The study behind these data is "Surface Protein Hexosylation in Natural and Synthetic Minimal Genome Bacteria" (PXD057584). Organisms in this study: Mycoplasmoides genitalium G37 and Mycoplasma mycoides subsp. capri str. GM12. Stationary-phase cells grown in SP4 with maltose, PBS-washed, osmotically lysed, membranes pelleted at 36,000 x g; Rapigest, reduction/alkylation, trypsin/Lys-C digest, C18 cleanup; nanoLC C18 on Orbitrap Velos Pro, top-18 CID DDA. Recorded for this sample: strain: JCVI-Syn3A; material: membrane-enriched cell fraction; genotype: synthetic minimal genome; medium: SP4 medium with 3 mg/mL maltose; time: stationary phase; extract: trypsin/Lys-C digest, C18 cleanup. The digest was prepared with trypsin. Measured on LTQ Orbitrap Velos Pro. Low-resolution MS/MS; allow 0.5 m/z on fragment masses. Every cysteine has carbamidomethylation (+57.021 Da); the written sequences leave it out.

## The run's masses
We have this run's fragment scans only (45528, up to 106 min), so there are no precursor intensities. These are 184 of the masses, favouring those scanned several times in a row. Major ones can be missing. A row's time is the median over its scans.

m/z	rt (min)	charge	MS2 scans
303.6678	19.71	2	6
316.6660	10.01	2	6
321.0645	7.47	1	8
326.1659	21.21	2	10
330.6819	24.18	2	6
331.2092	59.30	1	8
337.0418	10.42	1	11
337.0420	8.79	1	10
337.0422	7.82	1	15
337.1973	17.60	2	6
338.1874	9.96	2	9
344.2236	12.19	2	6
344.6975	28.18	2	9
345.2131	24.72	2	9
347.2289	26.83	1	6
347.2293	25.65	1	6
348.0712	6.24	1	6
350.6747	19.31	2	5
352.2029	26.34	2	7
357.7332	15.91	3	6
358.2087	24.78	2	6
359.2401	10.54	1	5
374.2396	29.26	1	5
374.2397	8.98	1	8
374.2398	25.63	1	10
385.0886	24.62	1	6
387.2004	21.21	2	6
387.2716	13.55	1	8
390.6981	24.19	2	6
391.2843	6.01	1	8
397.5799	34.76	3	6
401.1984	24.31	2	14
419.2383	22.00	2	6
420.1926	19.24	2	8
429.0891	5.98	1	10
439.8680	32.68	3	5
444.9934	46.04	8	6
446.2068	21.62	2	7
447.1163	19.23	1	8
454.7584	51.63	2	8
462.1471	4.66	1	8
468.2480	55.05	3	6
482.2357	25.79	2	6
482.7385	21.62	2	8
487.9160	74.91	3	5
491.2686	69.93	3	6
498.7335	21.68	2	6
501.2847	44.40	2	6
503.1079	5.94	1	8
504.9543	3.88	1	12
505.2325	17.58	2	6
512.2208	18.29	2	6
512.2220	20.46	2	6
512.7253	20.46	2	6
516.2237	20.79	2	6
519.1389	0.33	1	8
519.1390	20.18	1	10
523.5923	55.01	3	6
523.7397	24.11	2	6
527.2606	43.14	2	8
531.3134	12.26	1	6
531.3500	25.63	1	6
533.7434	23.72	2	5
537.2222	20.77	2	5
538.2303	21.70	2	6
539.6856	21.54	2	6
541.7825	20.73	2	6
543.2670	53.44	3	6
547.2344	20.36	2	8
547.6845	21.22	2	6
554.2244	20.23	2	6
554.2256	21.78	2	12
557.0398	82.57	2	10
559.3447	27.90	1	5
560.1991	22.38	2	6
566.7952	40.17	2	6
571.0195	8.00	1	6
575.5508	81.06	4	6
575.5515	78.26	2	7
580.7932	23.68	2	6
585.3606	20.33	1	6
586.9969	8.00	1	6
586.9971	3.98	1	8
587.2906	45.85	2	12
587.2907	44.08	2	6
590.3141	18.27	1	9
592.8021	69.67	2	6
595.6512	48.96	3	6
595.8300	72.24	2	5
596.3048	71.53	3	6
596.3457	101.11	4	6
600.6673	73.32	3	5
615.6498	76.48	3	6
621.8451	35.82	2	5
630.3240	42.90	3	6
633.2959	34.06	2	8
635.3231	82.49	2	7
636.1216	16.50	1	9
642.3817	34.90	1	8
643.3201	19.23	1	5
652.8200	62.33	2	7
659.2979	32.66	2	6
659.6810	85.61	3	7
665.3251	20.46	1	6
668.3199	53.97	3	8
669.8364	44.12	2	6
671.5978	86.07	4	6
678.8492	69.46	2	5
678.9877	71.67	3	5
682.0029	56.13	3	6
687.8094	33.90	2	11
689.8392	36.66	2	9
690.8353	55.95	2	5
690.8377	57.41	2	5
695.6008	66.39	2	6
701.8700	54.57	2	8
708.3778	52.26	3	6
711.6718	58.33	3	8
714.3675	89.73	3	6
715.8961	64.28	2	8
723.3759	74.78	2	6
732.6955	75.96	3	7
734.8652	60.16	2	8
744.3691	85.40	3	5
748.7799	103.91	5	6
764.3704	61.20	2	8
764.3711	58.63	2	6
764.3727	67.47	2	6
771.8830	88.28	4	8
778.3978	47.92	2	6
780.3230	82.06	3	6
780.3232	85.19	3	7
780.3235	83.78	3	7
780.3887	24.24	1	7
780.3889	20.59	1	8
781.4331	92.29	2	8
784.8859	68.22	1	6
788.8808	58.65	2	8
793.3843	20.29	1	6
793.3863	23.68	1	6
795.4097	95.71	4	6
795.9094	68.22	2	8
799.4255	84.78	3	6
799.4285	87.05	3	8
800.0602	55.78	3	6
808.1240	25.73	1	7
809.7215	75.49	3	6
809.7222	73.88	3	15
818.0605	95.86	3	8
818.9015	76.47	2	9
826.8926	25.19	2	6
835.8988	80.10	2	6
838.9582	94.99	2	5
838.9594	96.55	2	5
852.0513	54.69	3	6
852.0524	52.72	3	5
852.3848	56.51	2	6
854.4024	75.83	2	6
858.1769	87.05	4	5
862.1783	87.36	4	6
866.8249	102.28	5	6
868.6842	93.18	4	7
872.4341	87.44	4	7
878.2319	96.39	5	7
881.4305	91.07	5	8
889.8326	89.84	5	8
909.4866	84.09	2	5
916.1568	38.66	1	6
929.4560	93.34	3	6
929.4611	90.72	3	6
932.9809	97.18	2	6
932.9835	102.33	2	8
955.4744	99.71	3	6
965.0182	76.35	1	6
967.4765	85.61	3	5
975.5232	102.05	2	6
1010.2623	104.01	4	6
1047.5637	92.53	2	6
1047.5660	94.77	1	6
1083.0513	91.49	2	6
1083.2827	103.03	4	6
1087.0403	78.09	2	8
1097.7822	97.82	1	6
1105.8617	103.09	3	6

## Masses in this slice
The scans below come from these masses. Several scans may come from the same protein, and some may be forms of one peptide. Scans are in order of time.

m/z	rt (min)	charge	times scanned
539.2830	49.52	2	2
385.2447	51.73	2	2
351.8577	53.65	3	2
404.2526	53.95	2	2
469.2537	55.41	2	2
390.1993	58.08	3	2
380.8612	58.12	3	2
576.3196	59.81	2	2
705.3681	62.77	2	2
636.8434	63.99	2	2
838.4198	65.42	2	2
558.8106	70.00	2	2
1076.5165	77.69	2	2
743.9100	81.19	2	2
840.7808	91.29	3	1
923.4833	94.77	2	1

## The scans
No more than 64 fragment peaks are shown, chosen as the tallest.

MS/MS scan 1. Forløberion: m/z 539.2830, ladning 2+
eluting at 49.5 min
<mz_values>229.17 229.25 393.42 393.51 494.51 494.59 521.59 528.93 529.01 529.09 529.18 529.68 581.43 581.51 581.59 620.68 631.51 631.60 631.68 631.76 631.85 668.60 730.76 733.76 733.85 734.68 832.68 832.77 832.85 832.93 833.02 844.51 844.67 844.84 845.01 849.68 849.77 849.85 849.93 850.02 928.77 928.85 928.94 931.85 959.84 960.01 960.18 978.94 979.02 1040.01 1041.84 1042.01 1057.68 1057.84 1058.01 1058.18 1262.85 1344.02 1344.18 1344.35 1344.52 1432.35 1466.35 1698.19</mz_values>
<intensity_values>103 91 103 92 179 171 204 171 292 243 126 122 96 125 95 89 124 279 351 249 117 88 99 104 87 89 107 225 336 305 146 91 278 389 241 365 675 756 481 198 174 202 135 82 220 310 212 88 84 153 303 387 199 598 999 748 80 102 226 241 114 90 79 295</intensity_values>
Putative peptide: VEDNNIFVK
Est. probability: 90%
Fragment assignments:
849.85,y7
832.85,b7
393.42,y3
620.68,y5
668.60,b6-17
978.94,y8
931.85,b8

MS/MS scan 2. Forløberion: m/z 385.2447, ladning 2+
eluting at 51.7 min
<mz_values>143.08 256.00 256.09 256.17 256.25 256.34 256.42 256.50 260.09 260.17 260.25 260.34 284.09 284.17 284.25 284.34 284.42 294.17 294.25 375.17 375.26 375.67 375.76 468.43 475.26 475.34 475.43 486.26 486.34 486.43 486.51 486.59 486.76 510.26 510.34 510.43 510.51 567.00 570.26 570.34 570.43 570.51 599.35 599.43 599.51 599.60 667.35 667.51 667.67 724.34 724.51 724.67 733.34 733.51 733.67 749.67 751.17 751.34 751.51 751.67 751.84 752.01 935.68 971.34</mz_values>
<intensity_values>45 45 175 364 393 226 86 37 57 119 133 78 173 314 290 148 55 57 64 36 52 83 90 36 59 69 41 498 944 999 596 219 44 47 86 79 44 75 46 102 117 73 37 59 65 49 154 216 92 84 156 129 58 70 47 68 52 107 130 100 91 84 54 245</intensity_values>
Putative peptide: no confident match

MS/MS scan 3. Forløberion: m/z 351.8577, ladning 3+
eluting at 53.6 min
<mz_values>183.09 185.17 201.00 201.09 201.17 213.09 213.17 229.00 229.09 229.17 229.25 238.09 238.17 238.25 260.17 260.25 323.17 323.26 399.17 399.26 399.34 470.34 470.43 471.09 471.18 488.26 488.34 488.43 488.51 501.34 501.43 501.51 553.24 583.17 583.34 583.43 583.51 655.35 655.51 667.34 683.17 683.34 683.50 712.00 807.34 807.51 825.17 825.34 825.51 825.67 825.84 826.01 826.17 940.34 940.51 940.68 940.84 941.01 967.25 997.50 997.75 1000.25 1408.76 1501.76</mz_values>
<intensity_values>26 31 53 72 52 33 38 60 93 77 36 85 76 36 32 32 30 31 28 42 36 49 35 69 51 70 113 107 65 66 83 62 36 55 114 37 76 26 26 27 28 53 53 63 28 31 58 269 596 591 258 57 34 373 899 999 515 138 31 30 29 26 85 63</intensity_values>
Putative peptide: LDLELADHK
Est. probability: 95%
Fragment assignments:
940.68,y8
825.51,y7
583.34,y5
229.09,b2
238.09,y6(3+)
201.09,a2
470.34,y4
399.26,y3
807.51,y7-18
655.35,b6

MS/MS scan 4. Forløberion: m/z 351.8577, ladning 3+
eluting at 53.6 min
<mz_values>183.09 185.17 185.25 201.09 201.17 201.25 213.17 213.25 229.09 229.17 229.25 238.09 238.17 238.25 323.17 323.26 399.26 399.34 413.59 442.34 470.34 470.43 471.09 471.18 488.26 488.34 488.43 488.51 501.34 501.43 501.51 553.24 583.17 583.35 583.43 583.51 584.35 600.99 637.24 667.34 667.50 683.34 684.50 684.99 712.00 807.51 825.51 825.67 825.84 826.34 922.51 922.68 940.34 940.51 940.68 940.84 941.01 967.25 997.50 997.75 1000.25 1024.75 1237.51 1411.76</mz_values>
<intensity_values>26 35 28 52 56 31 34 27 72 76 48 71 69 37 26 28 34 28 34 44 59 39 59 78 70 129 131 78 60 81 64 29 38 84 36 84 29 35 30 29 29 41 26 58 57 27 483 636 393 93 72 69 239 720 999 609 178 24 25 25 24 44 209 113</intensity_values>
The same precursor as scan 3 and at about the same time. Recurring here: scan 3's b2, y3, y4, y5, y7 and y8.
Putative peptide: LDLELADHK
Est. probability: 95%
Fragment assignments:
940.68,y8
825.67,y7
583.35,y5
229.17,b2
470.34,y4
201.17,a2
399.26,y3
807.51,y7-18

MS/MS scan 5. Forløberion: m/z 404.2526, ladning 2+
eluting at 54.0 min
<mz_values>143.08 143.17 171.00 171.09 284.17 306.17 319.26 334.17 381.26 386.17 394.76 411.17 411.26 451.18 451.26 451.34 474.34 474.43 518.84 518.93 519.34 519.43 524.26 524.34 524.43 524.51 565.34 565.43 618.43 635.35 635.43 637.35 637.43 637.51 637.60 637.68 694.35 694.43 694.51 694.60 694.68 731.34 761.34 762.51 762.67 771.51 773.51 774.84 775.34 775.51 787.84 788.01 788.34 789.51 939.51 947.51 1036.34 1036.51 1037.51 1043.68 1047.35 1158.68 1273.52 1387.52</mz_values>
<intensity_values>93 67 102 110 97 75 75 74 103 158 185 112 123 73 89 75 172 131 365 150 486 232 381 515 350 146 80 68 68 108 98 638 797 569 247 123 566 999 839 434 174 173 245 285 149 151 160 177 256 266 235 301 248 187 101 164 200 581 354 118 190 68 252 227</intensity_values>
Putative peptide: IGIITYK
Est. probability: 50%
Fragment assignments:
694.43,y6
637.43,y5
524.34,y4
411.26,y3
171.09,b2
284.17,b3
143.08,a2
319.26,y5(2+)

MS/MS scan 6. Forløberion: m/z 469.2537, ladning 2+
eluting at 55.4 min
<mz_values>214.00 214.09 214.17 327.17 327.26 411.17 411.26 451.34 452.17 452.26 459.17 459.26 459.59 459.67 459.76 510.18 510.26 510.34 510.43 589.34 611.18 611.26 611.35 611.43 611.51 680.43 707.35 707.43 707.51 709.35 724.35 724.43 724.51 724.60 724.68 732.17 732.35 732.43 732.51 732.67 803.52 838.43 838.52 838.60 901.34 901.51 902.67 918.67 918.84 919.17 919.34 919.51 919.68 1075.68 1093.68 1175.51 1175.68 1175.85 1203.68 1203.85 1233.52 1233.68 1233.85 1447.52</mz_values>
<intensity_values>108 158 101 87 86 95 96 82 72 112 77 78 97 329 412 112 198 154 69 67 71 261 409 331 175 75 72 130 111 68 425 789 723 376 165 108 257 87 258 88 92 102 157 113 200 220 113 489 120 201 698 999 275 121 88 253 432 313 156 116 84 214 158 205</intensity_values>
Putative peptide: VNLTDTFK
Est. probability: 75%
Fragment assignments:
724.43,y6
459.76,precursor-18(2+)
611.35,y5
510.26,y4
214.09,b2
838.52,y7
707.43,y6-17
411.26,b4-17
327.17,b3

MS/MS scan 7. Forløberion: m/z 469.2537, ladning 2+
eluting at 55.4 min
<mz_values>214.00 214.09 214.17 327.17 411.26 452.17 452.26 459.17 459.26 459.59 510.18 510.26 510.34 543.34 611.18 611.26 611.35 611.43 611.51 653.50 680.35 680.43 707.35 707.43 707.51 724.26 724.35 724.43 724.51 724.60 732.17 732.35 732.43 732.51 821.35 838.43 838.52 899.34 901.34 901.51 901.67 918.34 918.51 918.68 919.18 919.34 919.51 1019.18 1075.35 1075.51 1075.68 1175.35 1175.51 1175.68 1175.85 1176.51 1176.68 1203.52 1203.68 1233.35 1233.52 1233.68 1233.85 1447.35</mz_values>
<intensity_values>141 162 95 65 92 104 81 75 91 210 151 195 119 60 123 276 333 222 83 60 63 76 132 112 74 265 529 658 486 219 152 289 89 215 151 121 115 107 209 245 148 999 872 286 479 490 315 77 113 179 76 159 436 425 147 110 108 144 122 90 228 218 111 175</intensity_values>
Putative peptide: VNLTDTFK
Est. probability: 90%
Fragment assignments:
724.43,y6
611.35,y5
510.26,y4
214.09,b2
821.35,y7-17
707.35,y6-17
838.43,y7
411.26,b4-17
327.17,b3
543.34,b5

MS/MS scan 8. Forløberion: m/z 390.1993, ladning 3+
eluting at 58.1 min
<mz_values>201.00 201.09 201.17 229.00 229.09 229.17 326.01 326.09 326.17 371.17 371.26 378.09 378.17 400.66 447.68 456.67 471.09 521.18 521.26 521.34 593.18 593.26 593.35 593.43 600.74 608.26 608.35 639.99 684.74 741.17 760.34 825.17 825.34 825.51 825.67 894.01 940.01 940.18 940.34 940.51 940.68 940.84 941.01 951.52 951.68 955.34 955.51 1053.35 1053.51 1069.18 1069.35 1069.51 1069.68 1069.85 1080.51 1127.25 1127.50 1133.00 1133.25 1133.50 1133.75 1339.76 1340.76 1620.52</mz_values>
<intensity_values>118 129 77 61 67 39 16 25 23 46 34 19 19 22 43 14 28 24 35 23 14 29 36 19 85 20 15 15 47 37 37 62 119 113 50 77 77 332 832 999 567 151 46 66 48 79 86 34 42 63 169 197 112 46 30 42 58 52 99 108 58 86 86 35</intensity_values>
Putative peptide: unidentified

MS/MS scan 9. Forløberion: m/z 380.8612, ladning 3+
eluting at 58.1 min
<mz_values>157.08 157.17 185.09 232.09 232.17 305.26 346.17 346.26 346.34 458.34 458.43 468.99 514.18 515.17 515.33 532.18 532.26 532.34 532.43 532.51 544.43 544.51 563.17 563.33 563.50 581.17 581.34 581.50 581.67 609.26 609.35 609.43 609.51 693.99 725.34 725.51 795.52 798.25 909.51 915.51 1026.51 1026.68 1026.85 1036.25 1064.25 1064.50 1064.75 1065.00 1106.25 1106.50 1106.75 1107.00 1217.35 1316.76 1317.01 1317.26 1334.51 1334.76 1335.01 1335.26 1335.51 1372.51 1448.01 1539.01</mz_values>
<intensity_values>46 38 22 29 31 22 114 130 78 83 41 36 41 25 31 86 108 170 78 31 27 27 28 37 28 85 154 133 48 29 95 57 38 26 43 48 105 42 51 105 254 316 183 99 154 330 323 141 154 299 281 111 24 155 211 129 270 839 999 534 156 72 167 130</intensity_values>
Putative peptide: NPHLFWNGR
Est. probability: 45%
Fragment assignments:
1026.68,y8
532.34,y4
346.26,y3
795.52,b6
609.35,b5
909.51,b7
157.08,y1-18
514.18,y8(2+)
232.17,y2
305.26,b5(2+)

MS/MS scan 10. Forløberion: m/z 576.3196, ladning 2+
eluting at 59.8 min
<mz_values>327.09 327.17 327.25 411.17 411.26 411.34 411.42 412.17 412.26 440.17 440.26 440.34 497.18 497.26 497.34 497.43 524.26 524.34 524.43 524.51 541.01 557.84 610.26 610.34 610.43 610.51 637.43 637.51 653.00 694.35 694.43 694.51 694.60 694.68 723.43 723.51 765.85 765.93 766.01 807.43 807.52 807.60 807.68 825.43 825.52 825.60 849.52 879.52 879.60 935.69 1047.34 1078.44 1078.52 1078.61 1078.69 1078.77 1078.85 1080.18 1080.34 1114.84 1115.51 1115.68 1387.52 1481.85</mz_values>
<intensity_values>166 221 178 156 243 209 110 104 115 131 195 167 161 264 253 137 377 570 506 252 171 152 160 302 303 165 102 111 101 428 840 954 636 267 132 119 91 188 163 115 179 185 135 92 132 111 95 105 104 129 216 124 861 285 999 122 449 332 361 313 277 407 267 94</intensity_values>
Putative peptide: ESQIGIITYK
Est. probability: 90%
Fragment assignments:
694.51,y6
524.34,y4
610.43,b6-18
497.26,b5-18
411.26,y3
327.17,b3-18
440.26,b4-18
807.60,y7
723.43,b7-18
825.52,b8-17
935.69,y8
637.51,y5

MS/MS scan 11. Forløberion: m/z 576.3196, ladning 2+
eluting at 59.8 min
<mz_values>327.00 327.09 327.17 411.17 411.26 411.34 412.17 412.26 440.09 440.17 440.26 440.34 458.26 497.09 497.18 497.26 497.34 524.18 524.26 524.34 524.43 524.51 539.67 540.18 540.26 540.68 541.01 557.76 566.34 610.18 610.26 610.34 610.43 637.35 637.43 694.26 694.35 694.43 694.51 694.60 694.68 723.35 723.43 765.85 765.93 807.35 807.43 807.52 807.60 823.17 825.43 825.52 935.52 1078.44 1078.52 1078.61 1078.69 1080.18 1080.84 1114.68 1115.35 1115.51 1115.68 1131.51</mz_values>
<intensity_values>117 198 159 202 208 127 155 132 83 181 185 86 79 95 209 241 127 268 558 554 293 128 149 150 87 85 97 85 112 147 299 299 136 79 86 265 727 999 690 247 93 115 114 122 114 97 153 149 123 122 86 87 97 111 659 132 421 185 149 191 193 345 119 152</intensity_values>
The same precursor as scan 10 and at about the same time. Recurring here: scan 10's y3, y4, y5, y6, y7 and y8.
Putative peptide: ESQIGIITYK
Est. probability: 99%
Fragment assignments:
694.43,y6
524.26,y4
610.26,b6-18
497.26,b5-18
411.26,y3
327.09,b3-18
440.26,b4-18
807.43,y7
723.35,b7-18
935.52,y8
825.52,b8-17
637.43,y5
458.26,b4

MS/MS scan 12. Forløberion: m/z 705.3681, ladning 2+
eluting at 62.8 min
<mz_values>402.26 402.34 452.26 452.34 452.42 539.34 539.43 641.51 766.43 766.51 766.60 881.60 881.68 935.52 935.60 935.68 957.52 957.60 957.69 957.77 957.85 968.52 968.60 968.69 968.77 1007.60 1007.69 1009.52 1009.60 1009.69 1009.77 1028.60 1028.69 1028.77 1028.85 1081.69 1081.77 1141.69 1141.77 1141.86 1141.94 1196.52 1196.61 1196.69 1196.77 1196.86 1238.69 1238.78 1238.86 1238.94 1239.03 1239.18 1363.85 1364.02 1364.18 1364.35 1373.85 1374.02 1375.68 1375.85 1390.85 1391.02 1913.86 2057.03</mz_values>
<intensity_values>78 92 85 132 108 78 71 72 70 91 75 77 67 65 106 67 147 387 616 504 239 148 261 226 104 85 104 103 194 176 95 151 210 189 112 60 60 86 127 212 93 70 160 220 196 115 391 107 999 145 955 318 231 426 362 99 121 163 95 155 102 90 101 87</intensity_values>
Putative peptide: SSILNEYQTNIK
Est. probability: 30%
Fragment assignments:
1009.60,y8
935.60,b8
766.51,y6

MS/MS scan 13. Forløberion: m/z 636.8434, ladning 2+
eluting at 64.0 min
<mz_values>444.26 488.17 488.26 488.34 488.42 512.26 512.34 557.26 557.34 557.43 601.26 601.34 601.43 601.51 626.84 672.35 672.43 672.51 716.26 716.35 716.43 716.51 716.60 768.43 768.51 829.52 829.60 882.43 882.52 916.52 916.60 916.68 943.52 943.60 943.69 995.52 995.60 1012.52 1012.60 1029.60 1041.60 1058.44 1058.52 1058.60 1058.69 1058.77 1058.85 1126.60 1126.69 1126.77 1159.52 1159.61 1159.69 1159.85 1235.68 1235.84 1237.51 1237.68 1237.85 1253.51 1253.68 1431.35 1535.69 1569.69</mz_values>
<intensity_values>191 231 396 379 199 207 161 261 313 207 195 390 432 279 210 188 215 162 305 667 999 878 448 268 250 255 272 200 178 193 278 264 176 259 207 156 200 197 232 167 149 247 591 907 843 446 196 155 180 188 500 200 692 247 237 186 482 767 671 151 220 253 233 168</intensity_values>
Putative peptide: ITDNLDLNLNK
Est. probability: 99%
Fragment assignments:
716.43,y6
1058.60,y9
1159.69,y10
601.43,y5
488.26,y4
557.34,b5
829.60,y7
768.43,b7-17
943.60,y8
1012.60,b9
672.43,b6
995.60,b9-17
882.43,b8-17
444.26,b4
1126.77,b10
1041.60,y9-17

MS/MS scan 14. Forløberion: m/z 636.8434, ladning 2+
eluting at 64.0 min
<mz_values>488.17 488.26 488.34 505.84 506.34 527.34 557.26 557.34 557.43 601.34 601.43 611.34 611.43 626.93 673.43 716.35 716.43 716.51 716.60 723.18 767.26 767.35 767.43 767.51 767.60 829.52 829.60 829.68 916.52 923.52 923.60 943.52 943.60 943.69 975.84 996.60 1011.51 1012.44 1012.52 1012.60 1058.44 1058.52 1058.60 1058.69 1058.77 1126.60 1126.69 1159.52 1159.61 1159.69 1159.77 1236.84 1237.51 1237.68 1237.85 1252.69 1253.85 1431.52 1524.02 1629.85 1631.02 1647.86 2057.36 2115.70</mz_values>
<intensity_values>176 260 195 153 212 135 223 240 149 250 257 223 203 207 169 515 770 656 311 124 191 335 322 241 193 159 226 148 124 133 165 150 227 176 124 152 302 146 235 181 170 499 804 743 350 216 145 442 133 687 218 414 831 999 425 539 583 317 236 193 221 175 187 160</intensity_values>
The same precursor as scan 13 and at about the same time. Recurring here: that scan's b10, y4, y5, y6, y7, y8, y9 and y10.
Putative peptide: ITDNLDLNLNK
Est. probability: 90%
Fragment assignments:
1058.60,y9
716.43,y6
1159.69,y10
767.35,b7-18
488.26,y4
601.43,y5
557.34,b5
943.60,y8
829.60,y7
1126.60,b10

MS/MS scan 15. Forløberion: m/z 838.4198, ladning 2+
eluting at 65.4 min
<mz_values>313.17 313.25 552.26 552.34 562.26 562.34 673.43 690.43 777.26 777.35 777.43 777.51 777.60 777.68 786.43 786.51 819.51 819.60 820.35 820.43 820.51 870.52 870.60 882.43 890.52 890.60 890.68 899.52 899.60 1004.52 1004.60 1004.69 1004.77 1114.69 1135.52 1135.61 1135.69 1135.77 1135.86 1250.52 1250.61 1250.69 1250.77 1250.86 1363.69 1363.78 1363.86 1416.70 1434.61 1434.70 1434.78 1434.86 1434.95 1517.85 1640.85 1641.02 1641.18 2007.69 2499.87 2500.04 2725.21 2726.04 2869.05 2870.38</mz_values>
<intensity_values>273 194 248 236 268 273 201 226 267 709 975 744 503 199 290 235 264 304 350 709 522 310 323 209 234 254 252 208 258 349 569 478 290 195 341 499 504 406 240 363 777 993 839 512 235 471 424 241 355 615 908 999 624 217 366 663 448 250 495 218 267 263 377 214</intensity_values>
Putative peptide: LQAIDMNLSQSDVNK
Est. probability: 99%
Fragment assignments:
1434.86,y13
1250.69,y11
777.43,y7
1004.60,y9
1135.69,y10
1363.78,y12
786.43,b7
313.17,b3
562.34,y5
899.60,b8
890.60,y8
1416.70,y13-18
690.43,y6
882.43,b8-17
673.43,y6-17 or y12-18(2+)
1114.69,b10

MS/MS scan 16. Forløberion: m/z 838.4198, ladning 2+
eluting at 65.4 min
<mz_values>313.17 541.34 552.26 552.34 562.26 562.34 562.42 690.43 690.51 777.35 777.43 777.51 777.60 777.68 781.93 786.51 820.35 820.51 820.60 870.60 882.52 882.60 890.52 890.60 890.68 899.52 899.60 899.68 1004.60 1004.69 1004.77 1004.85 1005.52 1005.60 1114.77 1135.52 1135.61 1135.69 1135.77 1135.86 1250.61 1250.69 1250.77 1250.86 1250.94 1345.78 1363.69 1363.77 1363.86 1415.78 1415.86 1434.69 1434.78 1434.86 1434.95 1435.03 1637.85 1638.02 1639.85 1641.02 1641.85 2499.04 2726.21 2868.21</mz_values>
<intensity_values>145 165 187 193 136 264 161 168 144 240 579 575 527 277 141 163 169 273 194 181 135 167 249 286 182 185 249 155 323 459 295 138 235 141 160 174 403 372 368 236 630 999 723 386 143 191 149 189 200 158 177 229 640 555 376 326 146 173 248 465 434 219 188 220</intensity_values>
Same precursor as scan 15 and at about the same time. The peaks in common include that scan's y6, y7, y8, y9, y10, y11, y12 and y13.
Putative peptide: LQAIDMNLSQSDVNK
Est. probability: 99%
Fragment assignments:
1250.69,y11
1434.78,y13
777.43,y7
1004.69,y9
1135.61,y10
890.60,y8
562.34,y5
899.60,b8
1363.86,y12
1345.78,y12-18
1415.86,b13
690.43,y6
882.60,b8-17
541.34,b5
786.51,b7
1114.77,b10
313.17,b3
781.93,y14(2+)

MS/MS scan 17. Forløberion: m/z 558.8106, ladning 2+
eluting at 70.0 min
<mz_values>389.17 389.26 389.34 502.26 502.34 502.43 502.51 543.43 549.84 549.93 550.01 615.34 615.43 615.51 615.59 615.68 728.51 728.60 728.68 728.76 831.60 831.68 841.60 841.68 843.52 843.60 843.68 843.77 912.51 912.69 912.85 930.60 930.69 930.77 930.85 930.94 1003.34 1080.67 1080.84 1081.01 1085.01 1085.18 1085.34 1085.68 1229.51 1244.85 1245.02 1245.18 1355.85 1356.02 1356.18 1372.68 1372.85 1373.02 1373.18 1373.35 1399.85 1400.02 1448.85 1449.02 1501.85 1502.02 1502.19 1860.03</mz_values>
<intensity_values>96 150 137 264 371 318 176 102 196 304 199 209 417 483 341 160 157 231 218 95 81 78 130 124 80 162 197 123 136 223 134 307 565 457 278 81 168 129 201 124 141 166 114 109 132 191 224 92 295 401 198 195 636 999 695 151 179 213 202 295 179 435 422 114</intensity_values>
Putative peptide: DASDIILLEK
Est. probability: 90%
Fragment assignments:
930.69,y8
615.51,y5
549.93,precursor-18(2+)
912.69,y8-18
728.68,y6
843.68,y7
502.51,y4
841.60,b8
389.17,b4 or y3

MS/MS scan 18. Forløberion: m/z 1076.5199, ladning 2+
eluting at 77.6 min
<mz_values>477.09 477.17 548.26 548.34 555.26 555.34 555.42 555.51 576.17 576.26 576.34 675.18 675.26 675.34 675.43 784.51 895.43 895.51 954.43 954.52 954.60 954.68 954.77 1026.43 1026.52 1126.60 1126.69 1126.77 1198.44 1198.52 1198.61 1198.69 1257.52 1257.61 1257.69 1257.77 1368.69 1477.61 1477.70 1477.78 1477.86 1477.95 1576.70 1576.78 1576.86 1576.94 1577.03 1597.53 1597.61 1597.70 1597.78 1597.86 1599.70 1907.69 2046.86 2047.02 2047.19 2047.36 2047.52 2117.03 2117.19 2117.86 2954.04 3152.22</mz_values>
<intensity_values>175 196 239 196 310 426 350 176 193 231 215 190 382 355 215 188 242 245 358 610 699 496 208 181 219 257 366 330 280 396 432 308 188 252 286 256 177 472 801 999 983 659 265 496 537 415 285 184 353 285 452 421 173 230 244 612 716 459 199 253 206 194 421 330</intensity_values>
Putative peptide: [Gln->pyro-Glu]-QNNHVVGYMGDGINDAPVLR
Est. probability: 90%
Fragment assignments:
1477.78,y14
954.60,y9
1576.86,y15
1597.78,b15
1198.61,b11
555.34,y5
675.26,b6
1126.69,y11
1257.69,y12
895.51,b8
548.26,a5
576.26,b5
1026.52,b9
477.17,b4
784.51,y7
1368.69,b13

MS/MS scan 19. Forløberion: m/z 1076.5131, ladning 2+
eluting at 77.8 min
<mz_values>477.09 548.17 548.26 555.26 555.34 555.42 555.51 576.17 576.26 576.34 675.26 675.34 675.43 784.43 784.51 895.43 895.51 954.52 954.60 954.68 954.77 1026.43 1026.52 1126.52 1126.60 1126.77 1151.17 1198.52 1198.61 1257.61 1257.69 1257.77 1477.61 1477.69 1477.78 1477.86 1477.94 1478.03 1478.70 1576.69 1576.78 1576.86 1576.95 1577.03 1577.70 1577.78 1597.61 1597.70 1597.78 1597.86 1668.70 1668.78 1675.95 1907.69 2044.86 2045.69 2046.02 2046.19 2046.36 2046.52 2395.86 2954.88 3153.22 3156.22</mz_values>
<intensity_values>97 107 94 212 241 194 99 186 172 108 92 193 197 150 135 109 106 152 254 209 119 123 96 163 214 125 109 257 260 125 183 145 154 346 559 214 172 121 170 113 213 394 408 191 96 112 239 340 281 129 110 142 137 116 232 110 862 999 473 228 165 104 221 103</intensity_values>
Same precursor as scan 18 and at about the same time. The peaks in common include scan 18's b15, y5, y7, y9, y11, y12, y14 and y15.
Putative peptide: [Gln->pyro-Glu]-QNNHVVGYMGDGINDAPVLR
Est. probability: 90%
Fragment assignments:
1477.78,y14
1576.95,y15
1597.70,b15
1198.61,b11
954.60,y9
555.34,y5
1126.60,y11
675.43,b6
576.17,b5
1257.69,y12
784.43,y7
1668.78,b16
1675.95,y16
1026.43,b9
895.43,b8
548.17,a5
477.09,b4

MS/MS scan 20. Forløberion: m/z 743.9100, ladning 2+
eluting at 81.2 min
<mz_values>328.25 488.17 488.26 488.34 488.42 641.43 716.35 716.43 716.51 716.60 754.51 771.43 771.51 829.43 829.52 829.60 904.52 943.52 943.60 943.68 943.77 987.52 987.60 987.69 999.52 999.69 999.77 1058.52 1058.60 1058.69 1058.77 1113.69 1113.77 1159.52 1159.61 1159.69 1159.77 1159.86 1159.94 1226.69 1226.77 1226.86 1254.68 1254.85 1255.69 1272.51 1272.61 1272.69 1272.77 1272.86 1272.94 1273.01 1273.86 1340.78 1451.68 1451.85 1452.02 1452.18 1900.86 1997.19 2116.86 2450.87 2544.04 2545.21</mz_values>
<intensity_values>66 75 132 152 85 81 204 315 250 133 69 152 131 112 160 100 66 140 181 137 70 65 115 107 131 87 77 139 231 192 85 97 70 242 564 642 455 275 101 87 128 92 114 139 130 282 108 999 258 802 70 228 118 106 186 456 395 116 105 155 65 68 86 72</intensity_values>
Compared with scan 13, the neutral mass is about 214.13 Da heavier. The peaks in common include scan 13's y4, y6, y7, y8, y9 and y10. Moved by the same mass: scan 13's b5 to 771.43 (b7 here), b9 to 1226.77 (b11 here), b10 to 1340.78 (b12 here).
Putative peptide: TLITDNLDLNLNK
Est. probability: 99%
Fragment assignments:
1272.69,y11
1159.69,y10
716.43,y6
1058.60,y9
943.60,y8
829.52,y7
771.43,b7
488.34,y4
1254.85,y11-18
999.52,b9
1255.69,y11-18 iso1
1226.77,b11
1340.78,b12
1113.69,b10
641.43,b6-17
754.51,b7-17
328.25,b3

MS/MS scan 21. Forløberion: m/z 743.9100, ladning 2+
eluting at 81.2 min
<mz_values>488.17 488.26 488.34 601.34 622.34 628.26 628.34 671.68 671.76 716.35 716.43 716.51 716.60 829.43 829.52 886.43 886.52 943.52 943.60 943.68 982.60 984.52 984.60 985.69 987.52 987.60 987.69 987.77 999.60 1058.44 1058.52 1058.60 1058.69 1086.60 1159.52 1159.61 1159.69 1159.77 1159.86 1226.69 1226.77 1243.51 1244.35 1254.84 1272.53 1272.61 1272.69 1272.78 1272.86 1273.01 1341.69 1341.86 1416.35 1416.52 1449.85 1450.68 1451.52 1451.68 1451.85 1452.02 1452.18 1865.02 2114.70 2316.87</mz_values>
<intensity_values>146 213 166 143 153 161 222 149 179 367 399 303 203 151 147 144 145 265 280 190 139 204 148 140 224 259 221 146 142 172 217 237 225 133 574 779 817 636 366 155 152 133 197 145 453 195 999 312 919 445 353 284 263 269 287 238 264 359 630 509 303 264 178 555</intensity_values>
The same precursor as scan 20 and at about the same time. Recurring here: that scan's b11, y4, y6, y7, y8, y9, y10 and y11.
Putative peptide: TLITDNLDLNLNK
Est. probability: 99%
Fragment assignments:
1272.69,y11
1159.69,y10
716.43,y6
943.60,y8
1058.60,y9
488.26,y4
1226.69,b11
829.43,y7
886.52,b8
1254.84,y11-18
601.34,y5
999.60,b9
982.60,b9-17

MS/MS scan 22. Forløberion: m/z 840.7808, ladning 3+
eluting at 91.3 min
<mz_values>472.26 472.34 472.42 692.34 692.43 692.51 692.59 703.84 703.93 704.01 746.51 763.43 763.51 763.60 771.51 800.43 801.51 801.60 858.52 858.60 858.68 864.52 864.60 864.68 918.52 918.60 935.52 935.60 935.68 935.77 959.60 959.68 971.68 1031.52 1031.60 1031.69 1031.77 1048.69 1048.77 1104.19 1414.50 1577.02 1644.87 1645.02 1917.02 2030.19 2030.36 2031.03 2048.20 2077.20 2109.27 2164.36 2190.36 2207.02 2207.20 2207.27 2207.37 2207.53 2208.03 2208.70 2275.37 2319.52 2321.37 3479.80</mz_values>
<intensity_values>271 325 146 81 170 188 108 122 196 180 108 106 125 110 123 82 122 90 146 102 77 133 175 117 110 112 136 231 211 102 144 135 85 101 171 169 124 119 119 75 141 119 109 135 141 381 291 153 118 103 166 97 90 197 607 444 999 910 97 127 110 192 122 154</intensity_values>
Putative peptide: IIQSTDLFINQSSLTGESIPVEK picked at isotope +1
Est. probability: 90%
Fragment assignments:
2030.19,b19-18
472.34,y4
1031.60,b9
858.52,y8
959.60,y9
1917.02,b18-18
771.51,b7
801.51,y7
2048.20,b19
918.60,b8
1644.87,b15-17

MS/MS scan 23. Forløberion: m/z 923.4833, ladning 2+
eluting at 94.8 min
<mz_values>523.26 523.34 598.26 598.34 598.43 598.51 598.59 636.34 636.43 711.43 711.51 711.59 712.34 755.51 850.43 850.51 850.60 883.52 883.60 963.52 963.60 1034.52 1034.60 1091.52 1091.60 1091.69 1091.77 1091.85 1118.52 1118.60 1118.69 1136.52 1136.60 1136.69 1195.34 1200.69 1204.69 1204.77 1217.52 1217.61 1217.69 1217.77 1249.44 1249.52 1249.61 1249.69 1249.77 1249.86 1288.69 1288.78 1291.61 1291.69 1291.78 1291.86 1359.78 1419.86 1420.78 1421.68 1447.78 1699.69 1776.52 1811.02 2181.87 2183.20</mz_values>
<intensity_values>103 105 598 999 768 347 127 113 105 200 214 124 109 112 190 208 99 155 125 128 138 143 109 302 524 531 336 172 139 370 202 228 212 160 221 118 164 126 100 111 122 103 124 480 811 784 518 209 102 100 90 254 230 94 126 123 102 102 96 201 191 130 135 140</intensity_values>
Putative peptide: LEAIQSLGAIDVLCTDK
Est. probability: 90%
Fragment assignments:
1091.69,y10
1291.69,y12
850.51,y7
1699.69,b16
1204.69,y11
883.52,b9
1034.52,y9
963.60,y8
1419.86,y13
636.34,y5
755.51,b7
523.34,y4
1420.78,y13 iso1

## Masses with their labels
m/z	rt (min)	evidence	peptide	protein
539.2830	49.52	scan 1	VEDNNIFVK	mgtA
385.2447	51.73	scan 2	no label	-
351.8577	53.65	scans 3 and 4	LDLELADHK	Branched-chain amino acid transport system / permease component family protein (A0AAE2EIU1)
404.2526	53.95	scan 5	IGIITYK (uncertain)	Branched-chain amino acid transport system / permease component family protein (A0AAE2EIU1), if the peptide is right
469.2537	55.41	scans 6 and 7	VNLTDTFK	mgtA
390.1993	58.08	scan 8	no label	-
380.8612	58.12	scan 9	NPHLFWNGR (only a guess)	Branched-chain amino acid transport system / permease component family protein (A0AAE2EIU1), if the peptide is right
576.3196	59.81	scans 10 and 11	ESQIGIITYK	Branched-chain amino acid transport system / permease component family protein (A0AAE2EIU1)
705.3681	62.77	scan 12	SSILNEYQTNIK (only a guess)	Branched-chain amino acid transport system / permease component family protein (A0AAE2EIU1), if the peptide is right
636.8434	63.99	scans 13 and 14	ITDNLDLNLNK	Branched-chain amino acid transport system / permease component family protein (A0AAE2EIU1)
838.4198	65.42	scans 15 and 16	LQAIDMNLSQSDVNK	Branched-chain amino acid transport system / permease component family protein (A0AAE2EIU1)
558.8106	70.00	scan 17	DASDIILLEK	mgtA
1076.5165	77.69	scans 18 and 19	[Gln->pyro-Glu]-QNNHVVGYMGDGINDAPVLR	mgtA
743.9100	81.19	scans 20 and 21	TLITDNLDLNLNK	Branched-chain amino acid transport system / permease component family protein (A0AAE2EIU1)
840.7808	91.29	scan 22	IIQSTDLFINQSSLTGESIPVEK picked at isotope +1	mgtA
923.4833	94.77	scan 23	LEAIQSLGAIDVLCTDK	mgtA

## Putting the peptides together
- Scans 1, 7, 17, 18, 19, 22 and 23: 6 peptides of Magnesium-transporting ATPase, P-type 1 (mgtA, A0AAE2EIL2, Mycoplasma mycoides). These scans cover residues 216-238, 386-402, 516-523, 636-644, 659-678 and 695-704 of its 942 residues. Scan 6 may belong here too.
- Scans 3, 4, 10, 11, 13, 14, 15, 16, 20 and 21: 5 peptides of Branched-chain amino acid transport system / permease component family protein (TS59_0009, A0AAE2EIU1, Mycoplasma mycoides). These scans cover residues 498-506, 543-552, 681-695 and 705-717 of its 855 residues. Scans 5, 9 and 12 may belong here too.